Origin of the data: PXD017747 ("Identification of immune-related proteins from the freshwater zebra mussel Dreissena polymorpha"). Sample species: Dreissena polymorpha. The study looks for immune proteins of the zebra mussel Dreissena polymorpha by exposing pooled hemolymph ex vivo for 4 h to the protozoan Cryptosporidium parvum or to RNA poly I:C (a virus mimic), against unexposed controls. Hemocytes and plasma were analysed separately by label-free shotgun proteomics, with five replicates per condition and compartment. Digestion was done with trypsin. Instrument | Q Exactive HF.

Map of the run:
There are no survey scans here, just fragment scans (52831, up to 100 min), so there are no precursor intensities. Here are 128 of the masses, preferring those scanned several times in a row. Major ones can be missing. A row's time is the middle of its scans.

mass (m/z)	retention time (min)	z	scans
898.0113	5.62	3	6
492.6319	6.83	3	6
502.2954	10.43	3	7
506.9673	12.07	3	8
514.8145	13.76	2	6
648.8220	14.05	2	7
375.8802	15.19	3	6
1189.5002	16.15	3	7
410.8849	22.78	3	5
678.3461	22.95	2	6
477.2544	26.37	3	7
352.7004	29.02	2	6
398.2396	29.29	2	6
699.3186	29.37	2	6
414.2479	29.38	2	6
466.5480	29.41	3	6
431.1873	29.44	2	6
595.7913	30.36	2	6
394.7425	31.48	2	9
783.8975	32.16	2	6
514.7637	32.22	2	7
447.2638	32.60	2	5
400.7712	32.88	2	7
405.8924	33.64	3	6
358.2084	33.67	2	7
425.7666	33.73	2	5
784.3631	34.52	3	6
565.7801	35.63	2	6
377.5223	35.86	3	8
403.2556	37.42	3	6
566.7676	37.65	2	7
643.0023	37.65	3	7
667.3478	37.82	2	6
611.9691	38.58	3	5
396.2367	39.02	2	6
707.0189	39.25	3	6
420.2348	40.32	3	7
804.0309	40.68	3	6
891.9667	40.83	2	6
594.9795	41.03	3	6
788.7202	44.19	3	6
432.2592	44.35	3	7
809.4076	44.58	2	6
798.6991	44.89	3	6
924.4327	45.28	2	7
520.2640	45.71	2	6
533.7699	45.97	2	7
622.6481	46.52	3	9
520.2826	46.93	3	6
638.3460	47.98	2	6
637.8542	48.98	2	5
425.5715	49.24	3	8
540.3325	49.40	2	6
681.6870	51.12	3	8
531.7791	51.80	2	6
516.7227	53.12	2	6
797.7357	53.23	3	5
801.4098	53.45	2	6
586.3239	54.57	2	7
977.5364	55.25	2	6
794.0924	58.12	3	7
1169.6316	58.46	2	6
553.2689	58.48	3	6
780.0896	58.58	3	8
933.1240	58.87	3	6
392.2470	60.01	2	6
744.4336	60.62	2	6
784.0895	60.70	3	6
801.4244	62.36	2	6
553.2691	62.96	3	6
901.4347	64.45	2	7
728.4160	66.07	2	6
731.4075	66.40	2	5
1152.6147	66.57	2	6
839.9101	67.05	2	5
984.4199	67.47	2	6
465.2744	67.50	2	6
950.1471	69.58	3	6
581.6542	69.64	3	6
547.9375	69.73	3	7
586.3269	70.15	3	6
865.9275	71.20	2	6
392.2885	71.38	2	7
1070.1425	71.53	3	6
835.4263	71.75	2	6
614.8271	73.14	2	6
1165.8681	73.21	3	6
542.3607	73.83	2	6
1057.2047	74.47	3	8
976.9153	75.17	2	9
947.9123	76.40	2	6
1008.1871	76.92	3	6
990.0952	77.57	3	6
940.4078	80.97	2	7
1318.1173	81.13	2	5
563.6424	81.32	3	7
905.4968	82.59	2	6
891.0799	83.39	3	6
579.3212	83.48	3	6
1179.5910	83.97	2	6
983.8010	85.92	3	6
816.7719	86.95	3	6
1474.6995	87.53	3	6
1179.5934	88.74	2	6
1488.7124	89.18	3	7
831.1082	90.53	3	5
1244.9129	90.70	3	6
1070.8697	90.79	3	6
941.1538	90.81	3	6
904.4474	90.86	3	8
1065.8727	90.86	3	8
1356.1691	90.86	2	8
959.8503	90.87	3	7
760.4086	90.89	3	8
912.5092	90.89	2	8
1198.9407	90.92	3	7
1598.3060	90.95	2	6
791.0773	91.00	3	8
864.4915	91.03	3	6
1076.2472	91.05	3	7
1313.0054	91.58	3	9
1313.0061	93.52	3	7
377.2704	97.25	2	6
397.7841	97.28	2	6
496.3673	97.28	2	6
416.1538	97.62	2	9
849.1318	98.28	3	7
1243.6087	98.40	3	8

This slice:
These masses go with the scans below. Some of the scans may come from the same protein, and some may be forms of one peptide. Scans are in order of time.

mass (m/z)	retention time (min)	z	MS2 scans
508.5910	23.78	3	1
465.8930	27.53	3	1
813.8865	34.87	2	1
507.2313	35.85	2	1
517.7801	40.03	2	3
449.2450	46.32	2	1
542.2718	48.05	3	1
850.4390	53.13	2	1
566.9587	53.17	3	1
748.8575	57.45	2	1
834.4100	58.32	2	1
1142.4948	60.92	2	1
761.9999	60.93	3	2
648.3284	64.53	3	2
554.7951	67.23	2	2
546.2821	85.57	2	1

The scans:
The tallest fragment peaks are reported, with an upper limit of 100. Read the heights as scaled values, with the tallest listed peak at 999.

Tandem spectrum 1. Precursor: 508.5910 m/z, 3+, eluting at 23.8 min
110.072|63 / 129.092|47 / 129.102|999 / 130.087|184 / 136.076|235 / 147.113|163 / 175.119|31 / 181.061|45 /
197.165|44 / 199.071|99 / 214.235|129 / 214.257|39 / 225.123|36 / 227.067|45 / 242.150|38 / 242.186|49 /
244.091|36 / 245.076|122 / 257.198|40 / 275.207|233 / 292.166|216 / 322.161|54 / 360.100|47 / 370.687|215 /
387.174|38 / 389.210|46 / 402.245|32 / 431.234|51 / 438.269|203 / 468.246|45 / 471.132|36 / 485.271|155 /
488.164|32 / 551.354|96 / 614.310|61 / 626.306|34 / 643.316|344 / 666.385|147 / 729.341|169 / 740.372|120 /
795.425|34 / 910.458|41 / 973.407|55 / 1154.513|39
Ranking:
#1 KLQDEDEDLYKK - confident
Peak assignments: 129.102: y1-H2O, 130.087: y1-NH3, 136.076: immonium Y, 147.113: y1, 242.186: b2, 257.198: y2-H2O, 275.207: y2, 360.100: internal DED, 389.210: y6-H2O^2, 438.269: y3, 468.246: b4-NH3, 485.271: b4, 488.164: internal QDED, 551.354: y4, 614.310: b5, 666.385: y5, 729.341: b6, 795.425: y6, 910.458: y7, 973.407: b8, 1154.513: y9

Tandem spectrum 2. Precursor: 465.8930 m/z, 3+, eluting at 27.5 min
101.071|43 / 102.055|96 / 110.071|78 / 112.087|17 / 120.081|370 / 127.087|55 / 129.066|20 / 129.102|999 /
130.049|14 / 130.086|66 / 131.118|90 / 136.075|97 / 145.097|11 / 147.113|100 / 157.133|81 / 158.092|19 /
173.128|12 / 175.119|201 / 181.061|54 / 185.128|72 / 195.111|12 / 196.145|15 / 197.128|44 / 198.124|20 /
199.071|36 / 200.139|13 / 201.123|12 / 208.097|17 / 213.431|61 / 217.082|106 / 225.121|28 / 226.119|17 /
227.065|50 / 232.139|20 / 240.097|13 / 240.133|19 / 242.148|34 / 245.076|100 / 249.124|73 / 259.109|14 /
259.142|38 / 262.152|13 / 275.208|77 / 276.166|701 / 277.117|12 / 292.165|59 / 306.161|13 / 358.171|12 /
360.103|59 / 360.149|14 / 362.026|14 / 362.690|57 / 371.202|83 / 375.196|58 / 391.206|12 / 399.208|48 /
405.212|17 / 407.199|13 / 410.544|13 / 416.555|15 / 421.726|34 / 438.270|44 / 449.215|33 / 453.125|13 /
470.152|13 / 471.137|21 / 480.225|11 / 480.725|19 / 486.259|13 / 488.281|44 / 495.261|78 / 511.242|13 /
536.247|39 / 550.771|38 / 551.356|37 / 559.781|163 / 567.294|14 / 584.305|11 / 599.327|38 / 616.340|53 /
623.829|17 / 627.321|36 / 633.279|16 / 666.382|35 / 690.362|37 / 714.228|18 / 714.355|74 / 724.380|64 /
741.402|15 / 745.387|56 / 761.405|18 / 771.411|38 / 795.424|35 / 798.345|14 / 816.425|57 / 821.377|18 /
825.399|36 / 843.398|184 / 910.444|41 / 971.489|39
Compared with scan 1, the neutral mass is about 128.09 Da lighter. Shared peaks include that scan's y1, y2, y3, y4, y5, y6 and y7.
Ranking:
#1 LQDEDEDLYKK - fairly confident
Peak assignments: 101.071: immonium Q, 102.055: immonium E, 129.102: y1-H2O, 130.086: y1-NH3, 136.075: immonium Y, 147.113: y1, 225.121: b2-NH3, 242.148: b2, 275.208: y2, 438.270: y3, 511.242: y8-H2O^2, 551.356: y4, 633.279: y10-NH3^2, 666.382: y5, 795.424: y6, 910.444: y7

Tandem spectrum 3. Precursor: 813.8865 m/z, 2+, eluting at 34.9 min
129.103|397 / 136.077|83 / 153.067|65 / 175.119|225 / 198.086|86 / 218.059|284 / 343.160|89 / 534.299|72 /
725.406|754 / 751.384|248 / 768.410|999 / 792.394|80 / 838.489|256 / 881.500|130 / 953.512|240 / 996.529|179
Ranking:
#1 GC(+57.02)ADGGIDIPHSTK(+43.01)R - tentative
Peak assignments: 175.119: y1, 218.059: b2, 343.160: internal DGGI, 534.299: y4, 751.384: y6-NH3, 768.410: y6, 881.500: y7, 996.529: y8

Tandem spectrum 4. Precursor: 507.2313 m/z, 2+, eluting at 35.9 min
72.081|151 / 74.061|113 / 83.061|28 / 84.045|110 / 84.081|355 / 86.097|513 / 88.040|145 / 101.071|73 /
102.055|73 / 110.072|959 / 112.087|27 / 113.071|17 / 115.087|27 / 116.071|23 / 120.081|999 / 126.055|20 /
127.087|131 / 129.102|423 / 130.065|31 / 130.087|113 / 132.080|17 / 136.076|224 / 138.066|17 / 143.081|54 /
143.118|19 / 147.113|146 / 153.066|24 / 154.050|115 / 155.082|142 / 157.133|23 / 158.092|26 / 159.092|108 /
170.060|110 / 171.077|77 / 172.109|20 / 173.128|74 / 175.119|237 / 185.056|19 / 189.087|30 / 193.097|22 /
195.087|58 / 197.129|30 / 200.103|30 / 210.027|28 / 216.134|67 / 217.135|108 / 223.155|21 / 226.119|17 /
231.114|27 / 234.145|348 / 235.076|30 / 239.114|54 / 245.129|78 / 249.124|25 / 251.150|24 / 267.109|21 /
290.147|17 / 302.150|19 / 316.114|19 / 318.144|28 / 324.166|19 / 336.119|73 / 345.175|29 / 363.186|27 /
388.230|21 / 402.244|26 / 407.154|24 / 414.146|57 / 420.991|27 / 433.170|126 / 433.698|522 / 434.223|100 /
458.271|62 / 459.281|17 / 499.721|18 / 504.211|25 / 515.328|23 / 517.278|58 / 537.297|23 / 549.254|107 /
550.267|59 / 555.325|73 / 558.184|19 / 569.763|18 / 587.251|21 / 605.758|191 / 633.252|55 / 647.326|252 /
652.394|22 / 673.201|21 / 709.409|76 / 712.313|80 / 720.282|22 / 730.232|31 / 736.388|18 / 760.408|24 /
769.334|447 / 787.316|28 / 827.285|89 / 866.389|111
Ranking:
#1 FPGYDAESK - confident
Peak assignments: 84.045: immonium E-H2O, 84.081: immonium K-NH3, 88.040: immonium D, 102.055: immonium E, 120.081: immonium F, 129.102: y1-H2O, 130.087: y1-NH3, 136.076: immonium Y, 147.113: y1, 216.134: y2-H2O, 217.135: a2, 234.145: y2, 245.129: b2, 302.150: b3, 316.114: internal DAE, 318.144: internal PGY, 336.119: internal GYD, 345.175: y3-H2O, 363.186: y3, 407.154: internal GYDA, 433.170: internal PGYD, 433.698: y8^2, 434.223: y4, 504.211: internal PGYDA, 549.254: y5, 633.252: internal PGYDAE, 712.313: y6, 769.334: y7, 866.389: y8

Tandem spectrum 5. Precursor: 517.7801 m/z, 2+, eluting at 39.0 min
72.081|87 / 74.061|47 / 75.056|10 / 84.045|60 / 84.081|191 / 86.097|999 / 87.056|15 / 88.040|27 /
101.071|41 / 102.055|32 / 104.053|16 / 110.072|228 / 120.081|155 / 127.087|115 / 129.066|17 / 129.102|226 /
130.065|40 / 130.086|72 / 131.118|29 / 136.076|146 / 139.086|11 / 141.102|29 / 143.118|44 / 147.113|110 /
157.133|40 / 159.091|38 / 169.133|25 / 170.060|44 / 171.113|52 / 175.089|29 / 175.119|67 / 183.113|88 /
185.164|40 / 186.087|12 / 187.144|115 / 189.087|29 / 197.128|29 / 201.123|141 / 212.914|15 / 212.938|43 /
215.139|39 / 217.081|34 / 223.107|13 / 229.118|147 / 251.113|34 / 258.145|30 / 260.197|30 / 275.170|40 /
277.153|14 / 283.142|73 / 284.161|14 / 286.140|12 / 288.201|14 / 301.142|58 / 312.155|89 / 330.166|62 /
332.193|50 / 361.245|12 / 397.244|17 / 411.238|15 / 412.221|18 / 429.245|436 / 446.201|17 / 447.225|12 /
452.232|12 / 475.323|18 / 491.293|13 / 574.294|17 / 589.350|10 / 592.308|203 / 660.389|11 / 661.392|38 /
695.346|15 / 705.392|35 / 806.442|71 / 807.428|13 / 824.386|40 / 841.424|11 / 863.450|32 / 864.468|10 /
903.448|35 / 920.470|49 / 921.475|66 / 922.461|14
Ranking:
#1 LDTIYPGQK - confident
Peak assignments: 74.061: immonium T, 84.045: immonium Q-NH3, 84.081: immonium K-NH3, 86.097: immonium L/I, 88.040: immonium D, 101.071: immonium Q, 129.102: y1-H2O, 130.086: y1-NH3, 136.076: immonium Y, 147.113: y1, 186.087: internal GQ, 187.144: internal TI-CO, 189.087: internal DT-CO, 197.128: internal TI-H2O, 201.123: a2, 215.139: internal TI, 217.081: internal DT, 229.118: b2, 258.145: y2-NH3, 275.170: y2, 277.153: internal IY, 283.142: internal PGQ, 312.155: b3-H2O, 330.166: b3, 332.193: y3, 411.238: y4-H2O, 412.221: y4-NH3, 429.245: y4, 446.201: internal YPGQ, 452.232: y8-H2O^2, 592.308: y5, 705.392: y6, 806.442: y7, 921.475: y8

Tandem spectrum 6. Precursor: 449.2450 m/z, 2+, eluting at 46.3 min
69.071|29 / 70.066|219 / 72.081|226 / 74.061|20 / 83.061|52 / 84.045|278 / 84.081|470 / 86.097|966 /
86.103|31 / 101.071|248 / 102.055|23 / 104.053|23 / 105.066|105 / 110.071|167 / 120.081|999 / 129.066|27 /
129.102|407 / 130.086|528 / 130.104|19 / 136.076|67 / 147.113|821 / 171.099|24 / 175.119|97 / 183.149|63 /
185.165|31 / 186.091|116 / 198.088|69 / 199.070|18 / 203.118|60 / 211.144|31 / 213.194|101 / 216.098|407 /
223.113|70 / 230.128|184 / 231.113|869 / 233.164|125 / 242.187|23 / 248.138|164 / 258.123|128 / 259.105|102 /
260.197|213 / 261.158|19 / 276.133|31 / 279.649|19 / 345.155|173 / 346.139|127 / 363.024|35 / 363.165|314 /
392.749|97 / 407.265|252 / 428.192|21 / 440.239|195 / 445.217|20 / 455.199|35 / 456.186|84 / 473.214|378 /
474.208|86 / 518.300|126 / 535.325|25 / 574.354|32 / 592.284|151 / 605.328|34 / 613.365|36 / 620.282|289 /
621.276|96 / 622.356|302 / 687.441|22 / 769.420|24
Ranking:
#1 QFSQFIK - confident
Peak assignments: 84.045: immonium Q-NH3, 84.081: immonium K-NH3, 86.097: immonium L/I, 101.071: a1, 120.081: immonium F, 129.102: y1-H2O, 130.086: y1-NH3, 130.104: y1-H2O M+1, 147.113: y1, 198.088: internal SQ-H2O, 216.098: internal SQ, 233.164: internal FI-CO, 242.187: y2-H2O, 248.138: a2, 258.123: b2-H2O, 259.105: b2-NH3, 260.197: y2, 261.158: internal FI, 276.133: b2, 345.155: b3-H2O, 346.139: b3-NH3, 363.165: b3, 407.265: y3, 440.239: prec-H2O^2, 473.214: b4-H2O, 518.300: y4-NH3, 535.325: y4, 605.328: y5-NH3, 620.282: b5-H2O, 622.356: y5, 769.420: y6

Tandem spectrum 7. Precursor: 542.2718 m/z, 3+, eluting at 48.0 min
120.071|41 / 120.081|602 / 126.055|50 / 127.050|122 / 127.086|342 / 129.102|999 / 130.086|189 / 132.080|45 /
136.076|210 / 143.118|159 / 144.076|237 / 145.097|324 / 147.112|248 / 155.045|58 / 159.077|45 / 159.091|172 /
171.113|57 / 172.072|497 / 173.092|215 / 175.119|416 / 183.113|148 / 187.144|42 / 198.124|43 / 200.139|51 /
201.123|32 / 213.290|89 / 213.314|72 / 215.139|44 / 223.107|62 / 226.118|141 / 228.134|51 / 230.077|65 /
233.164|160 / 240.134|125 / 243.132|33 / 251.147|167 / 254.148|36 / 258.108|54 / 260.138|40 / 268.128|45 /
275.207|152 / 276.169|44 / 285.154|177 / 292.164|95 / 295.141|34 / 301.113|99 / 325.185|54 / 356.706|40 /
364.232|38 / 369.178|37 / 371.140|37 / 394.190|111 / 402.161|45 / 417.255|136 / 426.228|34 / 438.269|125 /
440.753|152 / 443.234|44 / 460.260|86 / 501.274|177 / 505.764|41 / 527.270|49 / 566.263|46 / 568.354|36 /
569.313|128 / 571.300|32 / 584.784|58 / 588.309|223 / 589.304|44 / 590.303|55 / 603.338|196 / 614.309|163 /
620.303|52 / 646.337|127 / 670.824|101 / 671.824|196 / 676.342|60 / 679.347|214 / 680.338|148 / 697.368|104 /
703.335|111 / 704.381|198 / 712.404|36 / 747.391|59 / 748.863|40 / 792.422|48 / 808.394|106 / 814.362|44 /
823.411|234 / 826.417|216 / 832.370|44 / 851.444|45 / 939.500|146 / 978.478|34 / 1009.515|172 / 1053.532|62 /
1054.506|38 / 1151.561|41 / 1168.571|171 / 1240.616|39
Ranking:
#1 NGITADNLEQMYKK - confident
Peak assignments: 129.102: y1-H2O, 130.086: y1-NH3, 136.076: immonium Y, 144.076: a2, 147.112: y1, 155.045: b2-NH3, 172.072: b2, 268.128: b3-NH3, 275.207: y2, 285.154: b3, 301.113: internal ADN, 369.178: b4-NH3, 402.161: internal TADN, 438.269: y3, 527.270: y8^2, 569.313: y4, 584.784: y9^2, 620.303: y10^2, 670.824: y11^2, 680.338: y5-NH3, 697.368: y5, 808.394: y6-H2O, 826.417: y6, 939.500: y7, 1053.532: y8, 1168.571: y9

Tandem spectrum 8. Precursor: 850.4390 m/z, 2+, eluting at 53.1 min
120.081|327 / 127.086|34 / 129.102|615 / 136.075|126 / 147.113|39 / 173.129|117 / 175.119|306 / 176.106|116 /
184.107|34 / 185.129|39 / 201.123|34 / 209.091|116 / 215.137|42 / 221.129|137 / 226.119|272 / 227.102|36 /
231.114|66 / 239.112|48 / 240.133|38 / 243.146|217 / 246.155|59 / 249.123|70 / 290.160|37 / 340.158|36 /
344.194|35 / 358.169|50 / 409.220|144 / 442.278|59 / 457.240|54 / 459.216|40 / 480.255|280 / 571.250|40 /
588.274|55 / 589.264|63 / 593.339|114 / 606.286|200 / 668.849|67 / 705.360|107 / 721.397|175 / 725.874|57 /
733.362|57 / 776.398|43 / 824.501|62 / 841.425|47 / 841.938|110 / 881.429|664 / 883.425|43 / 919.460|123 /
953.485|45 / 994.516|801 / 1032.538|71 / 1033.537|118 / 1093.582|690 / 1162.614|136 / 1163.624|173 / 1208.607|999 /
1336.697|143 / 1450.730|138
Ranking:
#1 FTNKDVIC(+57.02)QIAYAR as its M+1 isotope - confident
Peak assignments: 120.081: immonium F, 136.075: immonium Y, 175.119: y1, 185.129: internal IA, 221.129: a2, 231.114: b2-H2O, 243.146: internal NK, 246.155: y2, 249.123: b2, 344.194: internal TNK, 358.169: internal NKD, 409.220: y3, 457.240: internal NKDV, 459.216: internal TNKD, 480.255: y4, 588.274: b5-H2O, 589.264: b5-NH3, 593.339: y5, 606.286: b5, 668.849: y11^2, 705.360: b6, 721.397: y6, 725.874: y12^2, 776.398: y13^2, 841.425: prec-NH3^2, 881.429: y7, 994.516: y8, 1093.582: y9, 1208.607: y10, 1336.697: y11, 1450.730: y12

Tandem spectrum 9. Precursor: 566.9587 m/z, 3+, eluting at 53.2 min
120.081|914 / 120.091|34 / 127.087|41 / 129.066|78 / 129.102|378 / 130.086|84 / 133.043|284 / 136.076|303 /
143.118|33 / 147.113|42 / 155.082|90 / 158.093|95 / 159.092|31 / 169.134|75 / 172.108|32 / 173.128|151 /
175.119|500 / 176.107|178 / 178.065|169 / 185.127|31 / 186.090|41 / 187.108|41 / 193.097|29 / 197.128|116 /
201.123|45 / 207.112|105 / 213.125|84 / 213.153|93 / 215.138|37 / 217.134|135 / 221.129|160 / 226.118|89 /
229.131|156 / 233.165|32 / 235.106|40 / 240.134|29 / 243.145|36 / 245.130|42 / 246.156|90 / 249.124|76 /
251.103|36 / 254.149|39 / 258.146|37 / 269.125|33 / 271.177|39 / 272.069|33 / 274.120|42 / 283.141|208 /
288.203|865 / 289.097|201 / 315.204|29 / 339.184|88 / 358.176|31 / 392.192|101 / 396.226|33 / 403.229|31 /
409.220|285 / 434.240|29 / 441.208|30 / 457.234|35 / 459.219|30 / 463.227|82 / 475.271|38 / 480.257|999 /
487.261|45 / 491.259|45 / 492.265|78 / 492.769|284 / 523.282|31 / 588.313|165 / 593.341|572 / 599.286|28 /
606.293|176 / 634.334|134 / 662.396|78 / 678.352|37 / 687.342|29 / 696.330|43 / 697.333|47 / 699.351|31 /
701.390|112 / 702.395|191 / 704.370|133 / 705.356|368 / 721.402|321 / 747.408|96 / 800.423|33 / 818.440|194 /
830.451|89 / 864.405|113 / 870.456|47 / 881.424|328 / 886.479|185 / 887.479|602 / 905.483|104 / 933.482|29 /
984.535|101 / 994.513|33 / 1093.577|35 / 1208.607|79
Ranking:
#1 FTNKDVIC(+57.02)QIAYAR - confident
Peak assignments: 120.081: immonium F, 133.043: immonium C(cam), 136.076: immonium Y, 158.093: y1-NH3, 175.119: y1, 185.127: internal IA, 207.112: internal AY-CO, 221.129: a2, 229.131: y2-NH3, 235.106: internal AY, 243.145: internal NK, 246.156: y2, 249.124: b2, 274.120: internal IC(+57.02), 289.097: internal C(+57.02)Q, 392.192: y3-NH3, 409.220: y3, 459.219: internal TNKD, 463.227: y4-NH3, 480.257: y4, 491.259: b4, 593.341: y5, 606.293: b5, 687.342: b6-H2O, 704.370: y6-NH3, 705.356: b6, 721.402: y6, 800.423: b7-H2O, 818.440: b7, 864.405: y7-NH3, 881.424: y7, 994.513: y8, 1093.577: y9, 1208.607: y10
Probably mixed in: FPGQLNADLR/2 at m/z 565.80, with 245.130: b2, 288.203: y2, 403.229: y3, 588.313: y5, 701.390: y6, 886.479: y8

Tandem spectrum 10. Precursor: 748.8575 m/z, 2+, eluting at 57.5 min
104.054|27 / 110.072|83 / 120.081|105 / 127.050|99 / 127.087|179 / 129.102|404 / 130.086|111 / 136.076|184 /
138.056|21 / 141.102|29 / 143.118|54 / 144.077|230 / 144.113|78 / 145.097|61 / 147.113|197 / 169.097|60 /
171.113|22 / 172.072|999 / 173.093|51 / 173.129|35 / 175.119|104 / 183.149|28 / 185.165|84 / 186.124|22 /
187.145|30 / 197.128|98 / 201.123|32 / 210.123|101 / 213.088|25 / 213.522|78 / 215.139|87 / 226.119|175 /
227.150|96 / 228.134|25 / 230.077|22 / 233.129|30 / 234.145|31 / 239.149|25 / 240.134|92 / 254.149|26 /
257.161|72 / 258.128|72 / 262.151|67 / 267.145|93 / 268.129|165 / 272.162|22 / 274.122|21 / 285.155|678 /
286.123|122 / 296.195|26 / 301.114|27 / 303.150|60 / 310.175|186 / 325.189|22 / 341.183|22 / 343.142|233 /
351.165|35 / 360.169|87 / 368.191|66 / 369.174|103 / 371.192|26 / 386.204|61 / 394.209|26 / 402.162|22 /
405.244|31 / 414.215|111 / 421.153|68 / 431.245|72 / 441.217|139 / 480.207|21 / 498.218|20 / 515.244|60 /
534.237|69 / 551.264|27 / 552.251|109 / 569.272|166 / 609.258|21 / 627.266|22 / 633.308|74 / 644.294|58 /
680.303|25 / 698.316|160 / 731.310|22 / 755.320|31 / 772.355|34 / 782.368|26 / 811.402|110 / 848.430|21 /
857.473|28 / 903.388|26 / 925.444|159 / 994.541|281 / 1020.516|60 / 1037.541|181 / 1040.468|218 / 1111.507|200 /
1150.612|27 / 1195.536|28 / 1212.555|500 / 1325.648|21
Compared with scan 7, this peptide measures about 128.09 Da lighter. The peaks in common include scan 7's b2, b3 and y1. Shifted by that mass: that scan's y3 to 310.175 (y2 here), y4 to 441.217 (y3 here), y5 to 569.272 (y4 here), y6 to 698.316 (y5 here), y7 to 811.402 (y6 here).
Ranking:
#1 NGITADNLEQMYK - confident
Peak assignments: 104.054: immonium M, 129.102: y1-H2O, 130.086: y1-NH3, 136.076: immonium Y, 143.118: internal GI-CO, 144.077: a2, 145.097: internal TA-CO, 147.113: y1, 171.113: internal GI, 172.072: b2, 173.093: internal TA, 187.145: internal IT-CO, 197.128: internal IT-H2O, 215.139: internal IT, 228.134: internal NL, 230.077: internal DN, 254.149: internal GIT-H2O, 257.161: a3, 267.145: b3-H2O, 268.129: b3-NH3, 272.162: internal GIT, 285.155: b3, 301.114: internal ADN, 310.175: y2, 368.191: b4-H2O, 369.174: b4-NH3, 371.192: internal LEQ, 386.204: b4, 402.162: internal TADN, 441.217: y3, 551.264: y4-H2O, 552.251: y4-NH3, 569.272: y4, 680.303: y5-H2O, 698.316: y5, 782.368: b8-NH3, 811.402: y6, 925.444: y7, 1040.468: y8, 1111.507: y9, 1195.536: y10-NH3, 1212.555: y10, 1325.648: y11

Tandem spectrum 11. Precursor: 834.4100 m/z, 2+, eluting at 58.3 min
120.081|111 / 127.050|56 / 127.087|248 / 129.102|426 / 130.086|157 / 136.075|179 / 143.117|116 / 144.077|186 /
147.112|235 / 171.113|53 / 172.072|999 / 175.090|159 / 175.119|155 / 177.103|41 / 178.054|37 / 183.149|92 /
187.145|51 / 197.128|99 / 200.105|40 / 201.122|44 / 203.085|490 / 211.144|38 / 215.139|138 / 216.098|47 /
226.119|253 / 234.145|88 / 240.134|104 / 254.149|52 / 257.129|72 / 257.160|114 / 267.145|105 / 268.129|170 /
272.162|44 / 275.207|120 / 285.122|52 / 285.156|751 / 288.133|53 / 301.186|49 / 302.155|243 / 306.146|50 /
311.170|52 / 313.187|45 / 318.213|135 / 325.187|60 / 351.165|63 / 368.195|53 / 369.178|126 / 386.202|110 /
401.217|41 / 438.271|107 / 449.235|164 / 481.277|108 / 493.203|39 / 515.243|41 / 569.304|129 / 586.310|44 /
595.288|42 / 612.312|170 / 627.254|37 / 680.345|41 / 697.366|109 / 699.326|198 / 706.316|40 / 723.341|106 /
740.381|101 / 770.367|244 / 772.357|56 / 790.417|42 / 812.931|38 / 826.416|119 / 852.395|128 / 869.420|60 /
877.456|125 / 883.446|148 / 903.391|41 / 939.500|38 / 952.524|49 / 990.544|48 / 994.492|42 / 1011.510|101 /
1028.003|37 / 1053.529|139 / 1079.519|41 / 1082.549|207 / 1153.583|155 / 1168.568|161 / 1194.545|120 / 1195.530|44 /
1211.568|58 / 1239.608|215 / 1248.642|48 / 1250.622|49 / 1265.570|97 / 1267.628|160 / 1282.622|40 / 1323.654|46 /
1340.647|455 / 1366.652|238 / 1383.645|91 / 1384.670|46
Ranking: unknown

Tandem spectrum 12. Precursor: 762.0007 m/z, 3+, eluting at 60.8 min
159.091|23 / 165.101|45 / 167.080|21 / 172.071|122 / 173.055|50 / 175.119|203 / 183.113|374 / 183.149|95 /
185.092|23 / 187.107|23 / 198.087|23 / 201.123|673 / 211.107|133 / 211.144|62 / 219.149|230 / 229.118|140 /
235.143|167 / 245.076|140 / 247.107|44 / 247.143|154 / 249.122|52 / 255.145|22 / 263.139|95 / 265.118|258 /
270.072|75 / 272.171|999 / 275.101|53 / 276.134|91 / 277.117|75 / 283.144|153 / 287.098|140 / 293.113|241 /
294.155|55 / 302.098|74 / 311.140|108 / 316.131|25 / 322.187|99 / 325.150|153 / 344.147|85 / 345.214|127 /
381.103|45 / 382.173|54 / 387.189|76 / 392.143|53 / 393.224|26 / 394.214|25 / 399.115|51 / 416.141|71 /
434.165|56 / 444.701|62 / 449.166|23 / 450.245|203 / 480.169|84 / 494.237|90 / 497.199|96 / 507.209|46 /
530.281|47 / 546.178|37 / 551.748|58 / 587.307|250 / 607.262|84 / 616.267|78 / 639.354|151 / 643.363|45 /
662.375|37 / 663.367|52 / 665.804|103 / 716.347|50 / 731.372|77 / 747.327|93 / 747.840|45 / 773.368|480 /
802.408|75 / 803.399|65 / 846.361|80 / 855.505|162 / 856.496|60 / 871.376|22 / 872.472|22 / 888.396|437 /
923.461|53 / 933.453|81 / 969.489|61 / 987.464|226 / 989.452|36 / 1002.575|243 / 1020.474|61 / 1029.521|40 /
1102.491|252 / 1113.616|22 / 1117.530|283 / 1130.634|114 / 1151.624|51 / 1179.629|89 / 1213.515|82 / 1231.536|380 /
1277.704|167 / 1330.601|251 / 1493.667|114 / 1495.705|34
Ranking:
#1 EVNGDEFYVEDVDGEHGAFR - confident
Peak assignments: 172.071: internal NG, 173.055: internal GD, 175.119: y1, 201.123: a2, 211.107: b2-H2O, 229.118: b2, 235.143: internal YV-CO, 245.076: internal DE, 249.122: internal EF-CO, 263.139: internal YV, 276.134: internal GAF, 277.117: internal EF, 283.144: internal FY-CO, 287.098: internal NGD, 294.155: y5^2, 302.098: internal GDE, 311.140: internal FY, 322.187: y2, 325.150: b3-H2O, 344.147: internal VED, 382.173: b4-H2O, 387.189: y7^2, 392.143: internal DEF, 393.224: y3, 416.141: internal NGDE, 444.701: y8^2, 449.166: internal GDEF, 450.245: y4, 494.237: y9^2, 497.199: b5-H2O, 507.209: internal YVED, 551.748: y10^2, 587.307: y5, 607.262: y11-H2O^2, 616.267: y11^2, 665.804: y12^2, 716.347: y6, 773.368: y7, 871.376: y8-NH3, 888.396: y8, 987.464: y9, 1102.491: y10, 1213.515: y11-H2O, 1231.536: y11, 1330.601: y12, 1493.667: y13

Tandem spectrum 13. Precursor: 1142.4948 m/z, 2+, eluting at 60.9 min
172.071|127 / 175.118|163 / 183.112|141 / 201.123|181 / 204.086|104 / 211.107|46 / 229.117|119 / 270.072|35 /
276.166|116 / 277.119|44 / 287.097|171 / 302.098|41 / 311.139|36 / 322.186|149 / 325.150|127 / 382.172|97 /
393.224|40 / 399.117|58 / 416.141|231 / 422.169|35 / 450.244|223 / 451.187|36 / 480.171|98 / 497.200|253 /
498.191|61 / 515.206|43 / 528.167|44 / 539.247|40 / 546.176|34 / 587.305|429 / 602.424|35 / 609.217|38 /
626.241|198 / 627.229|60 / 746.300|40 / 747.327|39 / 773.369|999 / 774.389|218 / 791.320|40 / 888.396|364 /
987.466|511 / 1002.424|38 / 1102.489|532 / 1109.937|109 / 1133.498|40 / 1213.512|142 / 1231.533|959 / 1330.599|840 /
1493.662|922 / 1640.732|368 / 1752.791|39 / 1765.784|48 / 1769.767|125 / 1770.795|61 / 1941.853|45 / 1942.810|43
The same neutral mass as scan 12, at another charge and at about the same time. Recurring here: that scan's y5, y7, y8, y9, y10, y11, y12 and y13.
Ranking:
#1 EVNGDEFYVEDVDGEHGAFR - confident
Peak assignments: 172.071: internal NG, 175.118: y1, 201.123: a2, 211.107: b2-H2O, 229.117: b2, 277.119: internal EF, 287.097: internal NGD, 302.098: internal GDE, 311.139: internal FY, 322.186: y2, 325.150: b3-H2O, 382.172: b4-H2O, 393.224: y3, 416.141: internal NGDE, 450.244: y4, 497.200: b5-H2O, 515.206: b5, 539.247: internal EFYV, 587.305: y5, 626.241: b6-H2O, 627.229: b6-NH3, 747.327: y13^2, 773.369: y7, 791.320: b7, 888.396: y8, 987.466: y9, 1102.489: y10, 1133.498: prec-H2O^2, 1213.512: y11-H2O, 1231.533: y11, 1330.599: y12, 1493.662: y13, 1640.732: y14, 1769.767: y15

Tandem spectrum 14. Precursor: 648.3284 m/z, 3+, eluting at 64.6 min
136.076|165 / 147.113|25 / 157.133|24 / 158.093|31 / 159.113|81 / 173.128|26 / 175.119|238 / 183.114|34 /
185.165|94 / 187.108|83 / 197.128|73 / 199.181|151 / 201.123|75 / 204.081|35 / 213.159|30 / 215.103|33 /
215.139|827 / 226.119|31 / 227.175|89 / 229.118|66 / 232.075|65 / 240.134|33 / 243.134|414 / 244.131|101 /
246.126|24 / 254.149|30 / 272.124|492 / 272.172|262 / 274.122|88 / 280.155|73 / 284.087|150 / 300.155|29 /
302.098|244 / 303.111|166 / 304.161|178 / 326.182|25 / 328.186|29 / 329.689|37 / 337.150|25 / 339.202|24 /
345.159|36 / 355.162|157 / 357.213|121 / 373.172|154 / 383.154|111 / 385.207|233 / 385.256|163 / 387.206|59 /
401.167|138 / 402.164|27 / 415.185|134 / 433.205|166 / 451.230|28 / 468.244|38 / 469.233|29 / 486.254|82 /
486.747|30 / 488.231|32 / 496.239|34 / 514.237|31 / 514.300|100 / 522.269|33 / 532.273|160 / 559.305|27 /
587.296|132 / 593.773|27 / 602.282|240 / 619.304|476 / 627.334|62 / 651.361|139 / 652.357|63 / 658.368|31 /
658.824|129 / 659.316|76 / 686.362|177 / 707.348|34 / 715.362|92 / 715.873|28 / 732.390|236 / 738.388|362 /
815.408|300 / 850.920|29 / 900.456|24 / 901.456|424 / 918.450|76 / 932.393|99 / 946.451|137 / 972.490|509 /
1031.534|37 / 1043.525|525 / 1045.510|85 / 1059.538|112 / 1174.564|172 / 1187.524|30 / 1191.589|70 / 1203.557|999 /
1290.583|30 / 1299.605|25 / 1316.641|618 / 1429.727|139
Ranking:
#1 IEGDVIIC(+57.02)AAYSHELPR - confident
Peak assignments: 136.076: immonium Y, 158.093: y1-NH3, 175.119: y1, 185.165: internal VI-CO, 187.108: internal DV-CO, 199.181: internal II-CO, 204.081: internal C(+57.02)A-CO, 213.159: internal VI, 215.103: internal DV, 215.139: a2, 227.175: internal II, 232.075: internal C(+57.02)A, 243.134: b2, 246.126: internal IC(+57.02)-CO, 272.124: internal GDV, 272.172: y2, 274.122: internal IC(+57.02), 284.087: internal EGD-H2O, 300.155: b3, 302.098: internal EGD, 303.111: internal C(+57.02)AA, 326.182: y5^2, 328.186: internal DVI, 345.159: internal IC(+57.02)A, 385.207: internal GDVI, 385.256: y3, 387.206: internal IIC(+57.02), 401.167: internal EGDV, 415.185: b4, 451.230: y7^2, 486.747: y8^2, 496.239: b5-H2O, 514.300: y4, 522.269: y9^2, 593.773: y10-NH3^2, 602.282: y10^2, 627.334: b6, 651.361: y5, 658.824: y11^2, 715.362: y12^2, 738.388: y6, 850.920: y15^2, 900.456: b8, 901.456: y7, 972.490: y8, 1043.525: y9, 1203.557: y10, 1299.605: y11-NH3, 1316.641: y11, 1429.727: y12

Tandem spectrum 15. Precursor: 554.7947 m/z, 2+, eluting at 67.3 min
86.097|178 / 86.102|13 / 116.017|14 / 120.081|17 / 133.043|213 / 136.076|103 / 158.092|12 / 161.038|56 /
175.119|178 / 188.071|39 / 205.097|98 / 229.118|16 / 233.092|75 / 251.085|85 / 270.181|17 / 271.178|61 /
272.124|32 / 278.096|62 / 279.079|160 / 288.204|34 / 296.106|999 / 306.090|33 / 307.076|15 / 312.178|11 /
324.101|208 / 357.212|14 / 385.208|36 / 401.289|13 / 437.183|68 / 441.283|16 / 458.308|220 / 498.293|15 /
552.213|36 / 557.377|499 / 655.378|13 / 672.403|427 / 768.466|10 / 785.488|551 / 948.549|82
Ranking:
#1 C(+57.02)YLDVGLIR - confident
Peak assignments: 86.097: immonium L/I, 133.043: a1, 136.076: immonium Y, 158.092: y1-NH3, 175.119: y1, 229.118: internal LD, 270.181: internal VGL, 271.178: y2-NH3, 272.124: internal DVG, 288.204: y2, 296.106: a2, 306.090: b2-H2O, 324.101: b2, 385.208: internal LDVG, 401.289: y3, 437.183: b3, 441.283: y4-NH3, 458.308: y4, 552.213: b4, 557.377: y5, 655.378: y6-NH3, 672.403: y6, 768.466: y7-NH3, 785.488: y7, 948.549: y8

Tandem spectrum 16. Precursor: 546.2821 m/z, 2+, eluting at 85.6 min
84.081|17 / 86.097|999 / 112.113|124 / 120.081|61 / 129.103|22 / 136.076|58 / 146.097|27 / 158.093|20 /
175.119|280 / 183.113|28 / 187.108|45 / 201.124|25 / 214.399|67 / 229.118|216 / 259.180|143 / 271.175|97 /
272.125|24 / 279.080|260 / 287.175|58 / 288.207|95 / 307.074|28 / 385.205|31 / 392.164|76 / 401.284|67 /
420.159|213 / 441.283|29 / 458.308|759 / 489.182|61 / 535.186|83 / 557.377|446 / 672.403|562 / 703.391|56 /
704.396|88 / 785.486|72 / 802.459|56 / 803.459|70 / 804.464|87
Against scan 15, this peptide measures about 17.03 Da lighter. Shared peaks include that scan's y1, y3, y4, y5, y6 and y7. Shifted by that mass: that scan's b2 to 307.074, b3 to 420.159, b4 to 535.186.
Ranking:
#1 C(+39.99)YLDVGLIR - leaning
Peak assignments: 86.097: immonium L/I, 136.076: immonium Y, 158.093: y1-NH3, 175.119: y1, 201.124: internal LD-CO, 229.118: internal LD, 271.175: y2-NH3, 272.125: internal DVG, 279.080: a2, 307.074: b2, 385.205: internal LDVG, 392.164: a3, 401.284: y3, 420.159: b3, 441.283: y4-NH3, 458.308: y4, 535.186: b4, 557.377: y5, 672.403: y6, 785.486: y7

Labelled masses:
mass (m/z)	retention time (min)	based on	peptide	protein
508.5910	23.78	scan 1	KLQDEDEDLYKK	Large ribosomal subunit protein uL18 (A0A9D4J6Z2)
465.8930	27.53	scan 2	LQDEDEDLYKK	Large ribosomal subunit protein uL18 (A0A9D4J6Z2)
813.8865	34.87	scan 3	GC(+57.02)ADGGIDIPHSTK(+43.01)R (only a guess)	Large ribosomal subunit protein uL18 (A0A9D4J6Z2), if the peptide is right
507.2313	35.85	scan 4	FPGYDAESK	Large ribosomal subunit protein uL18 (A0A9D4J6Z2)
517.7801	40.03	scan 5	LDTIYPGQK	Large ribosomal subunit protein uL18 (A0A9D4J6Z2)
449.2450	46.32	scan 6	QFSQFIK	Large ribosomal subunit protein uL18 (A0A9D4J6Z2)
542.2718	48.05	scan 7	NGITADNLEQMYKK	Large ribosomal subunit protein uL18 (A0A9D4J6Z2)
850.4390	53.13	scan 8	FTNKDVIC(+57.02)QIAYAR as its M+1 isotope	Large ribosomal subunit protein uL18 (A0A9D4J6Z2)
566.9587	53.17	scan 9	FTNKDVIC(+57.02)QIAYAR	Large ribosomal subunit protein uL18 (A0A9D4J6Z2)
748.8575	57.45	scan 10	NGITADNLEQMYK	Large ribosomal subunit protein uL18 (A0A9D4J6Z2)
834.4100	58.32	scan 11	unassigned	-
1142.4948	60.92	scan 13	EVNGDEFYVEDVDGEHGAFR	Large ribosomal subunit protein uL18 (A0A9D4J6Z2)
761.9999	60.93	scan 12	EVNGDEFYVEDVDGEHGAFR	Large ribosomal subunit protein uL18 (A0A9D4J6Z2)
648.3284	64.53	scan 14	IEGDVIIC(+57.02)AAYSHELPR	Large ribosomal subunit protein uL18 (A0A9D4J6Z2)
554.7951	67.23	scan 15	C(+57.02)YLDVGLIR	Large ribosomal subunit protein uL18 (A0A9D4J6Z2)
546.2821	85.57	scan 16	C(+39.99)YLDVGLIR (uncertain)	Large ribosomal subunit protein uL18 (A0A9D4J6Z2), if the peptide is right

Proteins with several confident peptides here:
- Scans 1, 2, 4, 5, 6, 7, 8, 9, 10, 12, 13, 14 and 15: 11 peptides of Large ribosomal subunit protein uL18 (DPMN_151457, A0A9D4J6Z2). These scans cover residues 55-85, 115-152, 180-188 and 210-242 of its 299 residues. Scans 3 and 16 may belong here too.